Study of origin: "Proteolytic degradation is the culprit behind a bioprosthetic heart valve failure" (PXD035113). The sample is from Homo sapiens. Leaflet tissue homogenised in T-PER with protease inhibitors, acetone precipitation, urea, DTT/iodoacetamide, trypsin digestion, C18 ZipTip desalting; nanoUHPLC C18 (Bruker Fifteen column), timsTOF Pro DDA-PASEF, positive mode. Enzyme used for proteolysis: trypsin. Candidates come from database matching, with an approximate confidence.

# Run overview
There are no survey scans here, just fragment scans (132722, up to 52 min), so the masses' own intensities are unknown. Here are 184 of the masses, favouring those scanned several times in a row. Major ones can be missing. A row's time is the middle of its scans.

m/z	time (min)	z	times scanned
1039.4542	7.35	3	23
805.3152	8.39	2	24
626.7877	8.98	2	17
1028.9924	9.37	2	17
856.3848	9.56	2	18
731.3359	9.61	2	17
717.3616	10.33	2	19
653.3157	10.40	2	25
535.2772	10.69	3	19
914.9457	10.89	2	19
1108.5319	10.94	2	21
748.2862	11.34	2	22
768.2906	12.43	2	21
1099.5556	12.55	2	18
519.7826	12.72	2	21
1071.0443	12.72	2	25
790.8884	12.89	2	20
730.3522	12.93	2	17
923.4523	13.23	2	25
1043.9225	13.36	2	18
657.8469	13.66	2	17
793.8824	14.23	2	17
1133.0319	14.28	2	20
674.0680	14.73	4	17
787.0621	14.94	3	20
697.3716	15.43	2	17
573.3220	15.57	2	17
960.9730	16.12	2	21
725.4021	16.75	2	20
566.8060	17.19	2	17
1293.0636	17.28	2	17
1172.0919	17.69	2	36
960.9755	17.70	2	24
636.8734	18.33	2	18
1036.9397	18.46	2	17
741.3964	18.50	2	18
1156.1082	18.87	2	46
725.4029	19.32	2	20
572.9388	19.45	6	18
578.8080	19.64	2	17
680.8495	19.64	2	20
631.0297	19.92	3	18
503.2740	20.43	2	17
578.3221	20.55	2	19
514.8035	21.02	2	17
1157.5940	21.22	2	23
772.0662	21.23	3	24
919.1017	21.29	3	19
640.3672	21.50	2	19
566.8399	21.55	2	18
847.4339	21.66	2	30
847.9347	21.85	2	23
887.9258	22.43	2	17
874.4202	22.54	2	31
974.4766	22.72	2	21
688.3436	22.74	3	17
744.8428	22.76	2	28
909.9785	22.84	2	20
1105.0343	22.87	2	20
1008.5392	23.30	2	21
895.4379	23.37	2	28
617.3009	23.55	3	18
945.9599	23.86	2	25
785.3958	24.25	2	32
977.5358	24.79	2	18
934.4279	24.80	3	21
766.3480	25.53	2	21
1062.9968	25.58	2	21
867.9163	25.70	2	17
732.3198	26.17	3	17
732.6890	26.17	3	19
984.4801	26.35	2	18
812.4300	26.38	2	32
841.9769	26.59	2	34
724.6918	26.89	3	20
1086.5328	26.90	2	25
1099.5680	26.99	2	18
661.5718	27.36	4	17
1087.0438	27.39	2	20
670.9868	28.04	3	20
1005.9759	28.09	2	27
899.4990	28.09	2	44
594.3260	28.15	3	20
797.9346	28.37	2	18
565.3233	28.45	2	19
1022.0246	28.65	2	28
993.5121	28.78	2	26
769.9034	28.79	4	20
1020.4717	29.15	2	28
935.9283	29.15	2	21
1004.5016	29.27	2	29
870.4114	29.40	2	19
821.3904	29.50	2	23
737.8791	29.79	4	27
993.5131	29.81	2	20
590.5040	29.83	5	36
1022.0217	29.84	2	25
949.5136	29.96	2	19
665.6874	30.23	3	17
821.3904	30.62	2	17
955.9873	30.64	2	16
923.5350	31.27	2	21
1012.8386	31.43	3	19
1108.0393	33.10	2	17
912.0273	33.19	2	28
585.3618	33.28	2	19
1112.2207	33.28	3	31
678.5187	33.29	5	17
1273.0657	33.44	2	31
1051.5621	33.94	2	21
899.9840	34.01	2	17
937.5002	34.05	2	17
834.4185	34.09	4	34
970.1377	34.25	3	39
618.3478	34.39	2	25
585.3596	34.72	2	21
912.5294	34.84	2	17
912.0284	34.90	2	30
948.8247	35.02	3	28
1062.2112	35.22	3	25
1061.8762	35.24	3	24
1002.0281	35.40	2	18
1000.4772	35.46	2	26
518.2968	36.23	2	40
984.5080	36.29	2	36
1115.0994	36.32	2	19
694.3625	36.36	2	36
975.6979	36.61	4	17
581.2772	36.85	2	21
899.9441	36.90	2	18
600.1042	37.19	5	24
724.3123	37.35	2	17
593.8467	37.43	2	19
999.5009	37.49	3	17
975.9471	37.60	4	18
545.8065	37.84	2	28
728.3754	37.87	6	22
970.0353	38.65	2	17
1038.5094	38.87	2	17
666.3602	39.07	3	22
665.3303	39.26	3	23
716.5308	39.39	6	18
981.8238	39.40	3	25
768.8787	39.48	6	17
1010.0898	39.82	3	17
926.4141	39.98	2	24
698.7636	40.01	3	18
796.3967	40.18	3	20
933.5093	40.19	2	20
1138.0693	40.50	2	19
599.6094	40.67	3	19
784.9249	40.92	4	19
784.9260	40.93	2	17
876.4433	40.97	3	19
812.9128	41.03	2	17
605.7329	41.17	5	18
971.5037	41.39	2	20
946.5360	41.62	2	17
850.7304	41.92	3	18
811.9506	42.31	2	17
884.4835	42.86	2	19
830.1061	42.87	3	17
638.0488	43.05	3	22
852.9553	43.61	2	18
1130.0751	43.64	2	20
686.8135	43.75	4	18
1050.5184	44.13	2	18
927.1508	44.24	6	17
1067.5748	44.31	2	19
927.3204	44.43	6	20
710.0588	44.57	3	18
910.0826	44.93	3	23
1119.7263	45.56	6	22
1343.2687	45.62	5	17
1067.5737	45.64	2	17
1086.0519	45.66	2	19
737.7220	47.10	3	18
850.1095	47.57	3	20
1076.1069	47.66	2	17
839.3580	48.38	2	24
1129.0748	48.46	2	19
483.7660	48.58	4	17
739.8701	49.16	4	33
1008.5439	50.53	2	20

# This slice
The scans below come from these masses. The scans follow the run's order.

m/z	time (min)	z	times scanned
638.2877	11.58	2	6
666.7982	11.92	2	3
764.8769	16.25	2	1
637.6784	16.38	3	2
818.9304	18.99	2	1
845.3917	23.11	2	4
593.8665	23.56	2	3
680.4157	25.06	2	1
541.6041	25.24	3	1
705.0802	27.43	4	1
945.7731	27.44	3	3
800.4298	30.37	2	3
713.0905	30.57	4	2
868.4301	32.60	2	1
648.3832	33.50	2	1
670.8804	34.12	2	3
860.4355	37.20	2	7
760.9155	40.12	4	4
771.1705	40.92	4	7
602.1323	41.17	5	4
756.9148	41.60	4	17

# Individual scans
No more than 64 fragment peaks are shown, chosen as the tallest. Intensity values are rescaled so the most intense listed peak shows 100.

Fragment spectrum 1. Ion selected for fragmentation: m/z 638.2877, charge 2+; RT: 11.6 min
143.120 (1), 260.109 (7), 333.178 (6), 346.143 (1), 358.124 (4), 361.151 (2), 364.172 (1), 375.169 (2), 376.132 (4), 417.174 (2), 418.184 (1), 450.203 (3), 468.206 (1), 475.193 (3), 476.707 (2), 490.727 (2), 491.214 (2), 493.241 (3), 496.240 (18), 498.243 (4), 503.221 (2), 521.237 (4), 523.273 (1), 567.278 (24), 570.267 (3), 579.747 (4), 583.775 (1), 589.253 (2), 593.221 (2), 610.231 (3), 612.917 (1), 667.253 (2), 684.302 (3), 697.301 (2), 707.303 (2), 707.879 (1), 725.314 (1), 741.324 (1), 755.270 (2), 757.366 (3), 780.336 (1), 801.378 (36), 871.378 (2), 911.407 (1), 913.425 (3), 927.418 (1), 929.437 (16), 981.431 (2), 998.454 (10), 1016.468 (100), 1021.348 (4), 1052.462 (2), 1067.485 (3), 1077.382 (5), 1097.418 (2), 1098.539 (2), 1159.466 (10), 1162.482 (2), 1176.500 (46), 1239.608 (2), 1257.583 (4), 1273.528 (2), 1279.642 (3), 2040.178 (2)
Shortlist:
1. VC(cam)SQYAAYGEK, probability 99%
Marked peaks: 1016.47: y9 | 1176.50: y10 | 801.38: y7 | 567.28: y5 | 496.24: y4 | 929.44: y8 | 1159.47: y10-NH3 | 998.45: y9-H2O | 260.11: b2 | 333.18: y3 | 376.13: int C(cam)SQ | 579.75: y10-H2O^2 | 475.19: b4 | 780.34: b7

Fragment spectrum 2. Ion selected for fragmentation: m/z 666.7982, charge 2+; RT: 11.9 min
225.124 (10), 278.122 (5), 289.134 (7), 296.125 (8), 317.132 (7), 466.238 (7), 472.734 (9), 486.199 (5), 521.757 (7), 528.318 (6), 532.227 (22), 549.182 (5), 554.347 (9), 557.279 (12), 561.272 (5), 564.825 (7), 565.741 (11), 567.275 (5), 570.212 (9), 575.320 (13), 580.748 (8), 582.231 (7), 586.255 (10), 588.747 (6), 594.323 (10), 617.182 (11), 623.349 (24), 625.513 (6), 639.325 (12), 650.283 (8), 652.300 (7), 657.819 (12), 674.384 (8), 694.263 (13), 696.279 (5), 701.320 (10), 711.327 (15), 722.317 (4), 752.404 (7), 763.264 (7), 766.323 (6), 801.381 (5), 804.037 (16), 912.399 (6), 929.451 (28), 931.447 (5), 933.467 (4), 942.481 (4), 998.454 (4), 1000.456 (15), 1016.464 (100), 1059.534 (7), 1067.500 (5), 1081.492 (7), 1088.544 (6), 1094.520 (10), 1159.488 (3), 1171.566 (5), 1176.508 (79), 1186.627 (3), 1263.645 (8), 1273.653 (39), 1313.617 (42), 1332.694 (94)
Compared with scan 1, the neutral mass is about 57.02 Da heavier. Shared peaks include that scan's y5, y7, y8, y9 and y10. Moved by the same mass: that scan's b2 to 317.13, b4 to 532.23.
Shortlist:
1. (cam)-VC(cam)SQYAAYGEK, probability 85%
Marked peaks: 1016.46: y9 | 1176.51: y10 | 929.45: y8 | 532.23: b4 | 289.13: a2 | 317.13: b2 | 766.32: b6 | 912.40: y8-NH3 | 588.75: y10^2 | 567.28: y5 | 801.38: y7 | 998.45: y9-H2O | 1159.49: y10-NH3

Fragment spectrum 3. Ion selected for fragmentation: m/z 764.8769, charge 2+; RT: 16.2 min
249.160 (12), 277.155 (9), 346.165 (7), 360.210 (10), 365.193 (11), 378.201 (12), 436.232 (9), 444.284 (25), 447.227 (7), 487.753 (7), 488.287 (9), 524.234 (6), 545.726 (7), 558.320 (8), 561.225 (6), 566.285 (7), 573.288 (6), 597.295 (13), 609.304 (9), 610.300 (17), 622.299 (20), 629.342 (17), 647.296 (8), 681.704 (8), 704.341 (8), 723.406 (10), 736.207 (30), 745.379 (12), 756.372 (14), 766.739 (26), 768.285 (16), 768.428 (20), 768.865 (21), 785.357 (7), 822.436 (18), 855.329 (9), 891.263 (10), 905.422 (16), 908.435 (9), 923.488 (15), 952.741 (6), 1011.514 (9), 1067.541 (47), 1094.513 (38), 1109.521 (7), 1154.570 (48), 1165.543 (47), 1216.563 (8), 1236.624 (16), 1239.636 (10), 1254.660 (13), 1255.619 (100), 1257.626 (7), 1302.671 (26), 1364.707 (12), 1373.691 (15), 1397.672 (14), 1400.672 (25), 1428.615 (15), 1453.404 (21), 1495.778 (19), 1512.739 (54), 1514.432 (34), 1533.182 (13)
Shortlist:
1. YLSFHFKSGSLEN, probability 25%
Marked peaks: 1154.57: b10 | 1165.54: y10 | 1067.54: b9 | 923.49: b7 | 756.37: precursor-NH3^2 | 249.16: a2 | 277.16: b2

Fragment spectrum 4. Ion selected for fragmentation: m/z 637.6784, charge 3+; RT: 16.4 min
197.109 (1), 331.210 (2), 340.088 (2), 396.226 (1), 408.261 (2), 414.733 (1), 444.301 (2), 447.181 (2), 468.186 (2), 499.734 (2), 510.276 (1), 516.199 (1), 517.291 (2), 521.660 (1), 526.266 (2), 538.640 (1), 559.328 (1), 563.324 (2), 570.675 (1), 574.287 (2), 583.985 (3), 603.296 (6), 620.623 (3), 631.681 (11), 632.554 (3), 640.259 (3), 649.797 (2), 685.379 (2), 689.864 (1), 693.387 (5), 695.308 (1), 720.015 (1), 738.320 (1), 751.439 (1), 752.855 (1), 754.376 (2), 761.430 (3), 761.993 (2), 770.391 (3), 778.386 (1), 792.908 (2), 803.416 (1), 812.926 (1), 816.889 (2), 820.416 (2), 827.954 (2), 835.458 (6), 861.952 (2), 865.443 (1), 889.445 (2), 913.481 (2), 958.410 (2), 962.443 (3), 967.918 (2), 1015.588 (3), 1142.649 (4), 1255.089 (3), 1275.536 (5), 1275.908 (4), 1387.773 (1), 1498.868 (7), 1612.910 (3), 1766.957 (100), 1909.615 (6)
Shortlist:
1. GSPGNIKDQPRPAFSAIR, probability 90%
Marked peaks: 1766.96: y16 | 631.68: precursor-H2O^3 | 1498.87: y13 | 835.46: y15^2 | 693.39: y12^2 | 1142.65: y10 | 1612.91: y14 | 761.43: y7 | 526.27: b6 | 803.42: b16-H2O^2

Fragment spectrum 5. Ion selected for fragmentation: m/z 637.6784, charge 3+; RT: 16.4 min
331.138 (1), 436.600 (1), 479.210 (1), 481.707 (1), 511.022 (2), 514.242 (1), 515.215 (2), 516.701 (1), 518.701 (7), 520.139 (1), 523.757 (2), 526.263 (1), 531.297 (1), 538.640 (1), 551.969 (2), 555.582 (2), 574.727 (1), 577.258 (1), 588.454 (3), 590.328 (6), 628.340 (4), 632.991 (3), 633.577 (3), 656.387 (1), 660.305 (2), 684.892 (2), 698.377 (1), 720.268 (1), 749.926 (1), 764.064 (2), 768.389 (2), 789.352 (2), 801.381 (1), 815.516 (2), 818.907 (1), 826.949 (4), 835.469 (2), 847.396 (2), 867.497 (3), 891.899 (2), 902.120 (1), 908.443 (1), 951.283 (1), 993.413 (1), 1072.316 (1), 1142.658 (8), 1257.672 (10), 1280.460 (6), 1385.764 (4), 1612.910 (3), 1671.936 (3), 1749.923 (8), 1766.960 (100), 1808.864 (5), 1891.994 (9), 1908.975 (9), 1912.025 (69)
Same precursor as scan 4 and at about the same time. The peaks in common include scan 4's b6, y10, y14, y15^2 and y16.
Shortlist:
1. GSPGNIKDQPRPAFSAIR, probability 90%
Marked peaks: 1766.96: y16 | 1257.67: y11 | 1142.66: y10 | 1749.92: y16-NH3 | 826.95: y15-NH3^2 | 1385.76: y12 | 1612.91: y14 | 835.47: y15^2 | 768.39: b15-NH3^2 | 526.26: b6 | 749.93: y13^2

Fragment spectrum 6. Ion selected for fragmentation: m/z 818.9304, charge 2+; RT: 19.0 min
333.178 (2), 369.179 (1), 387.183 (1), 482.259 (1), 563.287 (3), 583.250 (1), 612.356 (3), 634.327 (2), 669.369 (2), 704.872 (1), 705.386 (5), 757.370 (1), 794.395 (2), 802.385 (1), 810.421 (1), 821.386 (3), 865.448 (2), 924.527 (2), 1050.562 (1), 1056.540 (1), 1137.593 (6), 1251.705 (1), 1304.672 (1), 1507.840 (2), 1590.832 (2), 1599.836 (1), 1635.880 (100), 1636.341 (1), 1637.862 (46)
Shortlist:
1. VEASISK(cam)ANSFLGEK, probability 40%
Marked peaks: 1137.59: y10 | 865.45: y8 | 333.18: y3 | 794.40: y7 | 669.37: y12^2 | 387.18: b4 | 704.87: y13^2 | 1050.56: y9 | 482.26: b5-H2O | 810.42: precursor-NH3^2 | 369.18: b4-H2O | 1304.67: b12

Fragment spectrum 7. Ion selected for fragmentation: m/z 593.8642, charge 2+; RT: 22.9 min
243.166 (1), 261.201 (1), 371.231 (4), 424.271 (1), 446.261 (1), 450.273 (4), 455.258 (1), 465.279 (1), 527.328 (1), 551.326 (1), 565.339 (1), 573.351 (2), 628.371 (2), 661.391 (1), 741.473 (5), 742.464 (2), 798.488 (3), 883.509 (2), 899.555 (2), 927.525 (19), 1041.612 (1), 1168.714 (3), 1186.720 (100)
Shortlist:
1. RLGLSTLGELK, probability 99%
Marked peaks: 1186.72: precursor | 927.53: b9 | 741.47: b7 | 371.23: b7^2 | 798.49: b8 | 628.37: b6 | 243.17: y2-NH3 | 527.33: b5 | 455.26: b9-H2O^2 | 446.26: y4

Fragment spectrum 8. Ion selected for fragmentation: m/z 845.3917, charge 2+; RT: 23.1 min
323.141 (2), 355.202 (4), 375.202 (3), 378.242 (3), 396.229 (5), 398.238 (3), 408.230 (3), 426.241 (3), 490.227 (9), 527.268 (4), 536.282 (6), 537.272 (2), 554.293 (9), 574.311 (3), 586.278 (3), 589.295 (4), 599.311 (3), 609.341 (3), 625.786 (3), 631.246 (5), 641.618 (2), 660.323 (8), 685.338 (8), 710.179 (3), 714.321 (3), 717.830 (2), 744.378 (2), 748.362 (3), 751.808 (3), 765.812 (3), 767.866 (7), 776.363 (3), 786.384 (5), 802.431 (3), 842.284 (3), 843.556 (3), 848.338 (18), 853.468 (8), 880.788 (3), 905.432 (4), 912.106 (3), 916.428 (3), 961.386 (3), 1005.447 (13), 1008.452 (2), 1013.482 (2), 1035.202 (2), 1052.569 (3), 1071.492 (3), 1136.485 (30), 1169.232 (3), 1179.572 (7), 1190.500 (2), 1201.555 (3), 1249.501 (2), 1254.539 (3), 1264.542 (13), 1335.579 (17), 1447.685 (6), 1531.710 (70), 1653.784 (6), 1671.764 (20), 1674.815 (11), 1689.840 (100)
Shortlist:
1. GTPVAQMTEDAVDAER, probability 99%
Marked peaks: 1531.71: y14 | 1136.49: y10 | 1335.58: y12 | 1005.45: y9 | 1264.54: y11 | 490.23: y4 | 554.29: b6 | 685.34: b7 | 660.32: y6 | 536.28: b6-H2O | 786.38: b8 | 527.27: int PVAQM | 355.20: b4 | 589.30: y5 | 426.24: b5 | 408.23: b5-H2O | 398.24: a5 | 375.20: y3 | 537.27: b6-NH3 | 717.83: y13^2

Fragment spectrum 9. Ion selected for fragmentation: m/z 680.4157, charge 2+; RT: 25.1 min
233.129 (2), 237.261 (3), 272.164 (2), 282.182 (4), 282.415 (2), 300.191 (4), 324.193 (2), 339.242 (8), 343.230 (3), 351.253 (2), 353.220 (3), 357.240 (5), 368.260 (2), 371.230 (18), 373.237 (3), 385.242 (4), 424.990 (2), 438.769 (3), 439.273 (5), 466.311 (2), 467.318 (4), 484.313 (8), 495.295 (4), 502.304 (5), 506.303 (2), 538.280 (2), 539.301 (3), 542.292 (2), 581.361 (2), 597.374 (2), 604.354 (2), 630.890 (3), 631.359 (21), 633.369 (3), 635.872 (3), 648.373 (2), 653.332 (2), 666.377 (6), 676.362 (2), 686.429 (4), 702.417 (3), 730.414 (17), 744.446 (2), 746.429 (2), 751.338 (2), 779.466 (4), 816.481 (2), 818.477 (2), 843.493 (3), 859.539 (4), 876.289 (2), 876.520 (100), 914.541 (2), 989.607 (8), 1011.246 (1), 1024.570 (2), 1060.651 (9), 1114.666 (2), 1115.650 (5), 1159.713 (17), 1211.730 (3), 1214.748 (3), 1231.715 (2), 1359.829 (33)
Shortlist:
1. VTVAIPLKYEVK, probability 99%
Marked peaks: 876.52: y7 | 1359.83: precursor | 371.23: b4 | 1159.71: y10 | 730.41: int PLKYEV | 1060.65: y9 | 339.24: int PLK | 484.31: b5 | 989.61: y8 | 666.38: y5 | 502.30: int PLKY | 300.19: b3 | 282.18: b3-H2O | 779.47: y6 | 353.22: b4-H2O | 438.77: y7^2 | 630.89: y11^2 | 466.31: b5-H2O | 1114.67: b10 | 648.37: y5-H2O | 581.36: b6 | 538.28: y4

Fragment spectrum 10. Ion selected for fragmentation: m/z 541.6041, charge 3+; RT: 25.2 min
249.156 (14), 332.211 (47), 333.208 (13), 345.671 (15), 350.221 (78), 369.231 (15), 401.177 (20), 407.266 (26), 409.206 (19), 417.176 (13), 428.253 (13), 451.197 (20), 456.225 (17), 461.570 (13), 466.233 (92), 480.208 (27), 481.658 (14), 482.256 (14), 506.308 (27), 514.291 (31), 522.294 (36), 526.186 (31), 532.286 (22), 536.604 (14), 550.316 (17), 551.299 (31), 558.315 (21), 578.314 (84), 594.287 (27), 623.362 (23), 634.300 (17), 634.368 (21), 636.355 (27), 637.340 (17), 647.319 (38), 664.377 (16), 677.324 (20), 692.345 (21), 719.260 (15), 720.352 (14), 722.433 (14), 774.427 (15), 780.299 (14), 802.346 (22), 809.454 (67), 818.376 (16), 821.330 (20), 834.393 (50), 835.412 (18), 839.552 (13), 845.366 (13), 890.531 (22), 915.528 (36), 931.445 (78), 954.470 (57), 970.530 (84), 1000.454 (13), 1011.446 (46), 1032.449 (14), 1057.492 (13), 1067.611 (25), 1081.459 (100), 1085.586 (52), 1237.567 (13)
Shortlist:
1. HVIPMNPNT(-h2o)DDLFK, probability 50%
2. HVIPMNPNTD(-h2o)DLFK, probability 35%
Too few site-determining ions to place the modification firmly.
Marked peaks (top candidate): 466.23: y8^2 | 578.31: b5 | 350.22: b3 | 931.45: y8 | 834.39: y7 | 332.21: b3-H2O | 522.29: y4 | 407.27: y3 | 692.35: b6 | 550.32: a5 | 456.23: int IPMN | 720.35: y6

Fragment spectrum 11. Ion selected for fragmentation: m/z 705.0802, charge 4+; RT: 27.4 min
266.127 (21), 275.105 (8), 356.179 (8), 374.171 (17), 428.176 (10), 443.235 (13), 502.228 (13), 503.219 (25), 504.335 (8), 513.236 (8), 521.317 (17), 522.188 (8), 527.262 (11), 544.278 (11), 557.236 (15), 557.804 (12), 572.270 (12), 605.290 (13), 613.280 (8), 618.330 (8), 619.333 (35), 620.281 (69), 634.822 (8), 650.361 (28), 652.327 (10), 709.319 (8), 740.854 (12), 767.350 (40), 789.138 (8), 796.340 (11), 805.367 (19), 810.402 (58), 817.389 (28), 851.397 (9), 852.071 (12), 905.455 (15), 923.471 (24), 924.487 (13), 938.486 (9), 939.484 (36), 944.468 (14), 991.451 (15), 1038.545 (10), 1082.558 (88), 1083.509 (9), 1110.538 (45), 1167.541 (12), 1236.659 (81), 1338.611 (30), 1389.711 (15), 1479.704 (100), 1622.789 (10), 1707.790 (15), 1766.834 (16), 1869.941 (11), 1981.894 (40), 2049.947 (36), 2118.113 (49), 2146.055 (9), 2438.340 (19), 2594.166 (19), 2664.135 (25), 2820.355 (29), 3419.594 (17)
Shortlist:
1. HQPQEFPT(-h2o)YVEPTNDEIC(cam)EAFRK, probability 80%
Marked peaks: 1479.70: y12 | 620.28: b5 | 810.40: y6 | 767.35: b6 | 1338.61: b11 | 650.36: y5 | 923.47: y7 | 266.13: b2 | 521.32: y4 | 374.17: int EFP | 1707.79: y14 | 905.46: y7-H2O | 502.23: int PQEF | 605.29: b10^2 | 1167.54: y9 | 572.27: int PT(-h2o)YVE | 428.18: int PTND | 851.40: y21^3 | 709.32: b12-H2O^2

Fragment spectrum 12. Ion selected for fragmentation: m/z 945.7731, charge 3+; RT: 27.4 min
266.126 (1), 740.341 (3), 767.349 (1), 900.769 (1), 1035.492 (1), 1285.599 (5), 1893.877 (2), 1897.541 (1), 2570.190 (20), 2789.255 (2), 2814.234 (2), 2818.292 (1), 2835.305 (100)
Shortlist:
1. HQPQEFPTYVEPTNDEIC(cam)EAFRK, probability 60%
Marked peaks: 2835.31: precursor | 2570.19: y21 | 1285.60: y21^2 | 1035.49: y8-NH3 | 266.13: b2 | 767.35: b6

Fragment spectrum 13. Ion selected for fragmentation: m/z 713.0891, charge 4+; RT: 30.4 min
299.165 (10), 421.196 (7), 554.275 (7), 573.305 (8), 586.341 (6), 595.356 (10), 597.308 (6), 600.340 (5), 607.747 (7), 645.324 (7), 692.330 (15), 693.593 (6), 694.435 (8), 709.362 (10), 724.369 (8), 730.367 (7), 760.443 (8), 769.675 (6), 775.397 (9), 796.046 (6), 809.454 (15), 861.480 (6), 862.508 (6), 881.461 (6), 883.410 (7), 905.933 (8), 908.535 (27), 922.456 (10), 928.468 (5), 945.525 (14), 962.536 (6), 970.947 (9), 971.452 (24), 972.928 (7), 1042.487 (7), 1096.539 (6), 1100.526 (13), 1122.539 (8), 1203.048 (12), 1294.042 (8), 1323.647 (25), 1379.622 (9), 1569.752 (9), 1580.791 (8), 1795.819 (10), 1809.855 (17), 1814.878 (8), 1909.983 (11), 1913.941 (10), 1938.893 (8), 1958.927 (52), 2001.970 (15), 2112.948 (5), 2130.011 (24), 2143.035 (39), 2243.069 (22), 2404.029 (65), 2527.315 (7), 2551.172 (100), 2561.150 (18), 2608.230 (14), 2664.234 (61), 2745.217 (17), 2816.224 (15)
Shortlist:
1. NALFC(cam)LESAWKTAQEGDHGSHVYTK, probability 90%
Marked peaks: 2551.17: y22 | 2664.23: y23 | 1323.65: y23-H2O^2 | 2001.97: y18 | 1100.53: y10 | 922.46: y16^2 | 1122.54: y20^2 | 2112.95: y19-H2O | 928.47: y8

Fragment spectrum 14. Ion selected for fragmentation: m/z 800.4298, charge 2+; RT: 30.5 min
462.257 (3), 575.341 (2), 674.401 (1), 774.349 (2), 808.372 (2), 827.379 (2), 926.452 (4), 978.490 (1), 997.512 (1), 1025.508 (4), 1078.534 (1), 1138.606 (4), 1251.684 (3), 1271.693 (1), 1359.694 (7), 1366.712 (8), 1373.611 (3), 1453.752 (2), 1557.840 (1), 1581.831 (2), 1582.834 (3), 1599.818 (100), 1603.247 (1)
Shortlist:
1. RGDSPWQVVLLDSK, probability 99%
Marked peaks: 1366.71: b12 | 1138.61: b10 | 926.45: b8 | 1025.51: b9 | 1251.68: b11 | 462.26: y4 | 575.34: y5 | 827.38: b7 | 1453.75: b13 | 674.40: y6 | 1271.69: y11

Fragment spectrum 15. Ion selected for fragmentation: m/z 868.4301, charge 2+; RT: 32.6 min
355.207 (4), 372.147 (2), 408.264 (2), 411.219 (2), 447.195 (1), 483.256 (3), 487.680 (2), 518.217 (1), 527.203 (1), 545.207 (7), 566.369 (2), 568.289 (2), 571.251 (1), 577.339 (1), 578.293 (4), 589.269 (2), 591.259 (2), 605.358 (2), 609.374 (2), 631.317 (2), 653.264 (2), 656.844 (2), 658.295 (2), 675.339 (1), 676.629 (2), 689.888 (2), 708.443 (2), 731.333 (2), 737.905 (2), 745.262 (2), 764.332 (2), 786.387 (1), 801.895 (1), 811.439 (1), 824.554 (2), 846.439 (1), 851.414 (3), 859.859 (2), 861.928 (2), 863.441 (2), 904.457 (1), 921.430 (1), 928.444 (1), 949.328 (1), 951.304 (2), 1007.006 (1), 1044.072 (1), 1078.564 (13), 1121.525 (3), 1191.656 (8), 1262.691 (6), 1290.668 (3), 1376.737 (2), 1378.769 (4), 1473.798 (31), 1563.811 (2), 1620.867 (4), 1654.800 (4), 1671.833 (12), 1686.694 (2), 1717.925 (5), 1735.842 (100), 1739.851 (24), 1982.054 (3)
Shortlist:
1. DM(ox)PNALSALSDLHAHK, probability 85%
Marked peaks: 1473.80: y14 | 1078.56: y10 | 1191.66: y11 | 545.21: b5 | 1262.69: y12 | 355.21: y3 | 483.26: int PNALS | 658.30: b6 | 605.36: y5 | 1376.74: y13 | 786.39: b15-H2O^2 | 801.90: y15-H2O^2 | 527.20: b5-H2O

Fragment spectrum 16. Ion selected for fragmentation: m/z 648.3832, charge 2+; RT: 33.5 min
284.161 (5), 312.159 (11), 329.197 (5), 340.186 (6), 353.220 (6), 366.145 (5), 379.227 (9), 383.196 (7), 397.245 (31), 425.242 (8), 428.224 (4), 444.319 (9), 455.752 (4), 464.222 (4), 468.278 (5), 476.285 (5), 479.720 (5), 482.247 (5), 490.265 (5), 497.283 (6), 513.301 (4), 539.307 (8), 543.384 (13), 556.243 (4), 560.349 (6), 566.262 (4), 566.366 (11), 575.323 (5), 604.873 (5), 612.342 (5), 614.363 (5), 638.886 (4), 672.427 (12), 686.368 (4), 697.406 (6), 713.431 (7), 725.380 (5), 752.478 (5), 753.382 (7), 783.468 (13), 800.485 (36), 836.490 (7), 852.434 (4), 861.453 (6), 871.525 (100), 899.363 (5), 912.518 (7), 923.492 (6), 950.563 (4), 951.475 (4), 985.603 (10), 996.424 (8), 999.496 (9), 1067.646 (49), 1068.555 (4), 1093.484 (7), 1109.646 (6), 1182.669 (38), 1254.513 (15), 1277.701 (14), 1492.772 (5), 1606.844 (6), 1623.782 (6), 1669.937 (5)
Shortlist:
1. LDT(-h2o)LAQEVALLK, probability 85%
Marked peaks: 871.53: y8 | 1067.65: y10 | 1182.67: y11 | 800.49: y7 | 397.25: a4 | 783.47: y7-NH3 | 543.38: y5 | 672.43: y6 | 312.16: b3 | 444.32: y4 | 425.24: b4 | 753.38: b7 | 923.49: b9 | 284.16: a3 | 725.38: a7 | 852.43: b8

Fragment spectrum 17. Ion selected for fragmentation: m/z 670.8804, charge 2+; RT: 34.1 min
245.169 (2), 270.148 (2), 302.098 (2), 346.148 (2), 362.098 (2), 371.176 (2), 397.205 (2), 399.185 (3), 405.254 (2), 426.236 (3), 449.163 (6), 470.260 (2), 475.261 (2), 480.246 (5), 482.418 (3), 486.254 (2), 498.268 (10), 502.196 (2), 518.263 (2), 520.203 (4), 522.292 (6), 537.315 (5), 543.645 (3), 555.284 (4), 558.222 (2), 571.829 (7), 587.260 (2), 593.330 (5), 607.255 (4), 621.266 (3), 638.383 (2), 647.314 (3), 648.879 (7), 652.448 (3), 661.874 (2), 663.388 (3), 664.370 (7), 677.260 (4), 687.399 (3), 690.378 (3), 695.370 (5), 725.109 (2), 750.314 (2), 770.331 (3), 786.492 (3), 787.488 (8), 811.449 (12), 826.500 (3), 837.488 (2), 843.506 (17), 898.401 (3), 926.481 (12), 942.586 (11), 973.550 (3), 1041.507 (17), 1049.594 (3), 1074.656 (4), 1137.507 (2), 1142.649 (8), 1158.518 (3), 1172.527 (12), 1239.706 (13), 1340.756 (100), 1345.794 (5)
Shortlist:
1. TPAEVGVLVGKDR, probability 99%
Marked peaks: 1340.76: precursor | 843.51: y8 | 1239.71: y12 | 942.59: y9 | 1142.65: y11 | 571.83: y11^2 | 480.25: b5-H2O | 555.28: b6 | 399.19: b4 | 786.49: y7 | 475.26: y4 | 661.87: precursor-H2O^2 | 270.15: b3

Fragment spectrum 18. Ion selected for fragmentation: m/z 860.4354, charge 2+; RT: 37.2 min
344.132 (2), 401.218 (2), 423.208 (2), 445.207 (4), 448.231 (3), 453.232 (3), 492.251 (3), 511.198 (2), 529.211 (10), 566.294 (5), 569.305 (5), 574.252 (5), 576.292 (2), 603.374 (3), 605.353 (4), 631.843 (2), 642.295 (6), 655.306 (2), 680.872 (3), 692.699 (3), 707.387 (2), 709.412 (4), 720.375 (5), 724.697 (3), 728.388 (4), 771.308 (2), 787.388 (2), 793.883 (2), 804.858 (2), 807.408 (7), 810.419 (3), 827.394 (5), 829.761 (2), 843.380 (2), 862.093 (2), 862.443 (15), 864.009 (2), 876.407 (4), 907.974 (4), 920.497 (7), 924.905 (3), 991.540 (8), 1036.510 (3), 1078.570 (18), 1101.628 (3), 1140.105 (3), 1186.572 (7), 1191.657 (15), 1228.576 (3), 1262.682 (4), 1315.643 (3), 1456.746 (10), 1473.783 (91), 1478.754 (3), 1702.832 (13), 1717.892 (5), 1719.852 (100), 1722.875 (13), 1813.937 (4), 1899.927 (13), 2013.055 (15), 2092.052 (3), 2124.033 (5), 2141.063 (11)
Compared with scan 15, the neutral mass is about 15.99 Da lighter. Recurring here: scan 15's y5, y10, y11, y12 and y14. Moved by the same mass: that scan's b5 to 529.21, b6 to 642.30.
Shortlist:
1. DMPNALSALSDLHAHK, probability 90%
Marked peaks: 1719.85: precursor | 1473.78: y14 | 1078.57: y10 | 1191.66: y11 | 1456.75: y14-NH3 | 529.21: b5 | 991.54: y9 | 807.41: y7 | 920.50: y8 | 642.30: b6 | 720.38: y6 | 605.35: y5 | 728.39: y14-H2O^2 | 1262.68: y12 | 1228.58: b12 | 631.84: y12^2 | 787.39: b15^2 | 511.20: b5-H2O | 344.13: b3

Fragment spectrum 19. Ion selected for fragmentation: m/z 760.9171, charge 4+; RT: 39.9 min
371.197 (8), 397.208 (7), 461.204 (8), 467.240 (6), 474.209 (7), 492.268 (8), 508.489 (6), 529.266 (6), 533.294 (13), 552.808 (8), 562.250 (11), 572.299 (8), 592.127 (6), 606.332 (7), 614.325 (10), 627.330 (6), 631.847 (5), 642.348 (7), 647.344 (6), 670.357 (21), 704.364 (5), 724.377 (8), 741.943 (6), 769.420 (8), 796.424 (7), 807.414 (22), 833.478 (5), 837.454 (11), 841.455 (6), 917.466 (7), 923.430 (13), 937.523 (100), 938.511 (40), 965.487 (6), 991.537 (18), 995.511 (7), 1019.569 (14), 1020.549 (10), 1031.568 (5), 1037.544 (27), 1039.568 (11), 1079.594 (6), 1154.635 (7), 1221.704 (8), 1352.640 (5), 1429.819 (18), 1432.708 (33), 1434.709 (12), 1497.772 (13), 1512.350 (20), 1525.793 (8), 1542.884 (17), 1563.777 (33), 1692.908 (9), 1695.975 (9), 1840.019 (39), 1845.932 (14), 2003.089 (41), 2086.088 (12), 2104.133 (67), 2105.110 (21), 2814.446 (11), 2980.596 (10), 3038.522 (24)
Shortlist:
1. LLSHC(cam)LLVTLAAHLP(ox)AEFTPAVHASLDK, probability 35%
Marked peaks: 937.52: y9 | 2104.13: b19 | 2003.09: b18 | 670.36: y6 | 2105.11: y20 | 1429.82: b13 | 1542.88: b14 | 1019.57: b9-H2O | 533.29: y5 | 2086.09: b19-H2O | 562.25: int P(ox)AEFT | 837.45: b7 | 2814.45: y26 | 1020.55: y10-H2O | 461.20: int P(ox)AEF | 724.38: b6 | 1221.70: b11 | 769.42: y7

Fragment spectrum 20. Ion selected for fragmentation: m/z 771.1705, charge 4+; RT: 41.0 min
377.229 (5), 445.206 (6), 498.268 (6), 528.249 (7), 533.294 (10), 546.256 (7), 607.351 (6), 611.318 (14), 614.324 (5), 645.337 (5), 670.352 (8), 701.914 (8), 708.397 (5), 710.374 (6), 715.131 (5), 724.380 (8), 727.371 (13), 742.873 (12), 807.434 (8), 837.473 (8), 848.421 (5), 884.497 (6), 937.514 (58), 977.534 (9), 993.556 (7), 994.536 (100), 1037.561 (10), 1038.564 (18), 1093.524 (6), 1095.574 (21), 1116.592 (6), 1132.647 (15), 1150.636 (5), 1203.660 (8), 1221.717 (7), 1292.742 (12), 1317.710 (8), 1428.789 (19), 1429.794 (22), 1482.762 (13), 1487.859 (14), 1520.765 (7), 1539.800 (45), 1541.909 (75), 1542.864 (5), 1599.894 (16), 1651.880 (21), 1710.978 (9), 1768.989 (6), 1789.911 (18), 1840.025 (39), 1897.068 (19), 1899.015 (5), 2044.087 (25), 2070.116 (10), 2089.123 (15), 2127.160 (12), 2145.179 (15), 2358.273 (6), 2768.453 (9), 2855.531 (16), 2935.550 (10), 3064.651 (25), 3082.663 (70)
Shortlist:
1. LLSHC(cam)LLVTLAAH(cam)LPAEFTPAVHASLDK, probability 35%
2. LLSHC(cam)LLVTLAAHLPAEFTPAVH(cam)ASLDK, probability 25%
3. LLSHC(cam)LLVTLAAHLPAE(cam)FTPAVHASLDK, probability 10%
Too few site-determining ions to place the modification firmly.
Marked peaks (top candidate): 937.51: y9 | 2044.09: b18 | 1897.07: b17 | 1789.91: y16 | 1038.56: y10 | 1599.89: b14 | 2855.53: y26 | 1132.65: b10-H2O | 2145.18: b19 | 1482.76: y14 | 1292.74: b12 | 2127.16: b19-H2O | 2935.55: b27 | 533.29: y5 | 1037.56: b9 | 2768.45: y25 | 670.35: y6 | 724.38: b6 | 837.47: b7 | 546.26: int PAEFT | 1221.72: b11 | 445.21: int PAEF | 884.50: b16^2 | 2358.27: y22

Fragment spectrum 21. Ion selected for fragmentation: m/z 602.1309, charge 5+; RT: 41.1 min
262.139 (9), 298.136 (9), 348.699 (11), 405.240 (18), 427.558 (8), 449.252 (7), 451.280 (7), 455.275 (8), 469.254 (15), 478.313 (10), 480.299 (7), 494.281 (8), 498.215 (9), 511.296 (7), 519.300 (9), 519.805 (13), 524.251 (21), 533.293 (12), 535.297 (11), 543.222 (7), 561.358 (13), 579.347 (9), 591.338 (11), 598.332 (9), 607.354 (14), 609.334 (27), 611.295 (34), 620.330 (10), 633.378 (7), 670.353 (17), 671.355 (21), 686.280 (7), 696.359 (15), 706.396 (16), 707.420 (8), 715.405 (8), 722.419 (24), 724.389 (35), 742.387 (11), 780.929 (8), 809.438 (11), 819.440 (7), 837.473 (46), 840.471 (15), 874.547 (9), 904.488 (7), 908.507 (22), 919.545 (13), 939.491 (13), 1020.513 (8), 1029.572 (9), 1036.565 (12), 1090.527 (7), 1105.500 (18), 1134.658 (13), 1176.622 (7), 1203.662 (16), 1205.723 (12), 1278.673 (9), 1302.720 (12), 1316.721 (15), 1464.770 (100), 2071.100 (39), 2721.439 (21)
Shortlist:
1. LLSHC(cam)LLVTLAAHLPAEFT(-h2o)PAVHASLDK, probability 55%
2. LLSHC(cam)LLVTLAAHLPAE(-h2o)FTPAVHASLDK, probability 30%
Too few site-determining ions to place the modification firmly.
Marked peaks (top candidate): 1464.77: y14 | 837.47: b7 | 2071.10: y20 | 724.39: b6 | 611.30: b5 | 670.35: y6 | 706.40: b13-H2O^2 | 469.25: y9^2 | 1316.72: b25^2 | 840.47: y8 | 533.29: y5 | 498.22: int LSHC(cam) | 262.14: y2 | 519.30: b9^2 | 1278.67: y24^2 | 715.41: b13^2 | 819.44: b7-H2O

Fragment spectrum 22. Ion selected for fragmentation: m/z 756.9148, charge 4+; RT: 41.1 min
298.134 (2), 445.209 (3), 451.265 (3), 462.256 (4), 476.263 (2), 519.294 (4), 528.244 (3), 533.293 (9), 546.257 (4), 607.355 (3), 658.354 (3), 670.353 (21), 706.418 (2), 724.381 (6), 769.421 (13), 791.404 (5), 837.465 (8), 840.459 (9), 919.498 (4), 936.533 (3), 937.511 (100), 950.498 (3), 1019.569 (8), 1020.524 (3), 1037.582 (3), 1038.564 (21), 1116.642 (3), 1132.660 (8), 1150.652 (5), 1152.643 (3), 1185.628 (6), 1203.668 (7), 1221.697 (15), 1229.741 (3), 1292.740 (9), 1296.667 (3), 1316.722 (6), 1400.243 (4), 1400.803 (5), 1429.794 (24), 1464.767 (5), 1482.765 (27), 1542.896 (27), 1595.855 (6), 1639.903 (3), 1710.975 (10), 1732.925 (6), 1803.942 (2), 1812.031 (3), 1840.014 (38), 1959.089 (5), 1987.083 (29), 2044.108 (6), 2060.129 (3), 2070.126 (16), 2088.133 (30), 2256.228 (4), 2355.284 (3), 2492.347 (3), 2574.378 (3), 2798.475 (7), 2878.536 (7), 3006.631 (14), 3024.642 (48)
Shortlist:
1. LLSHC(cam)LLVTLAAHLPAEFTPAVHASLDK, probability 99%
Marked peaks: 937.51: y9 | 3024.64: precursor | 1840.01: b17 | 2088.13: b19 | 1987.08: b18 | 1482.77: y14 | 1542.90: b14 | 1429.79: b13 | 670.35: y6 | 1038.56: y10 | 2070.13: b19-H2O | 1221.70: b11 | 769.42: y7 | 1710.98: b16 | 840.46: y8 | 1292.74: b12 | 533.29: y5 | 837.47: b7 | 1019.57: b9-H2O | 1132.66: b10-H2O | 2878.54: b27 | 2798.48: y26 | 1185.63: y11 | 724.38: b6 | 1595.86: y15 | 1959.09: a18 | 919.50: y9-H2O | 546.26: int PAEFT | 2256.23: b21 | 462.26: y4 | 519.29: b9^2 | 936.53: b8 | 445.21: int PAEF | 1037.58: b9 | 2574.38: y24 | 451.27: b4 | 2060.13: a19 | 2355.28: b22 | 2492.35: b23 | 1812.03: a17 | 1296.67: y12-H2O | 1803.94: y17 | 476.26: int PAVHA

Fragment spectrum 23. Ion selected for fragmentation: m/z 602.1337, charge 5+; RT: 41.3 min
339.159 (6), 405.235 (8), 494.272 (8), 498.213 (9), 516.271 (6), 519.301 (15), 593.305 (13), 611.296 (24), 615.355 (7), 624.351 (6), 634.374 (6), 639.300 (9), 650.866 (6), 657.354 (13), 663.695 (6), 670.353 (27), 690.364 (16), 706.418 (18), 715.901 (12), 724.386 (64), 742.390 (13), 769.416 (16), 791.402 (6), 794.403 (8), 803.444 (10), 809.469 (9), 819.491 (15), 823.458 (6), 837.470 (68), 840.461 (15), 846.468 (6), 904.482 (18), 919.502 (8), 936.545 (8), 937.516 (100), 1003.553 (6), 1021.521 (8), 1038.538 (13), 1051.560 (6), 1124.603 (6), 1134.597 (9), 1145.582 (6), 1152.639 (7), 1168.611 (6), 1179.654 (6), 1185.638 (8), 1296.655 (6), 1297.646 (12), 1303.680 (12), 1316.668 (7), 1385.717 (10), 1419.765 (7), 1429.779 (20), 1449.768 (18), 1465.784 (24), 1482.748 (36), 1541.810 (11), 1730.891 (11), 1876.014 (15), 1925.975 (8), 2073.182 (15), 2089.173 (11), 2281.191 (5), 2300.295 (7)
Shortlist: no peptide assigned

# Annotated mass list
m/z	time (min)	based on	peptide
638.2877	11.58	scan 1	VC(cam)SQYAAYGEK
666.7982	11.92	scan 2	(cam)-VC(cam)SQYAAYGEK
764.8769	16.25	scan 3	YLSFHFKSGSLEN (only a guess)
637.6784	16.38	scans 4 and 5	GSPGNIKDQPRPAFSAIR
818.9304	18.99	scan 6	VEASISK(cam)ANSFLGEK (only a guess)
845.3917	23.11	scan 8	GTPVAQMTEDAVDAER
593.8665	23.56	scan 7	RLGLSTLGELK
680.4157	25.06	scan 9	VTVAIPLKYEVK
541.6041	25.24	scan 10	HVIPMNPNT(-h2o)DDLFK (site uncertain)
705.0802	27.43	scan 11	HQPQEFPT(-h2o)YVEPTNDEIC(cam)EAFRK (uncertain)
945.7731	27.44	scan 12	HQPQEFPTYVEPTNDEIC(cam)EAFRK (uncertain)
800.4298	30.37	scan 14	RGDSPWQVVLLDSK
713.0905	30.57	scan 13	NALFC(cam)LESAWKTAQEGDHGSHVYTK
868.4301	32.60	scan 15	DM(ox)PNALSALSDLHAHK
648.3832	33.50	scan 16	LDT(-h2o)LAQEVALLK
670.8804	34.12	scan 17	TPAEVGVLVGKDR
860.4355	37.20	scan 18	DMPNALSALSDLHAHK
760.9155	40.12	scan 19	LLSHC(cam)LLVTLAAHLP(ox)AEFTPAVHASLDK (only a guess)
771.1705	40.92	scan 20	LLSHC(cam)LLVTLAAH(cam)LPAEFTPAVHASLDK (only a guess)
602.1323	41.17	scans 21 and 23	LLSHC(cam)LLVTLAAHLPAEFT(-h2o)PAVHASLDK (site uncertain)
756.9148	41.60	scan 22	LLSHC(cam)LLVTLAAHLPAEFTPAVHASLDK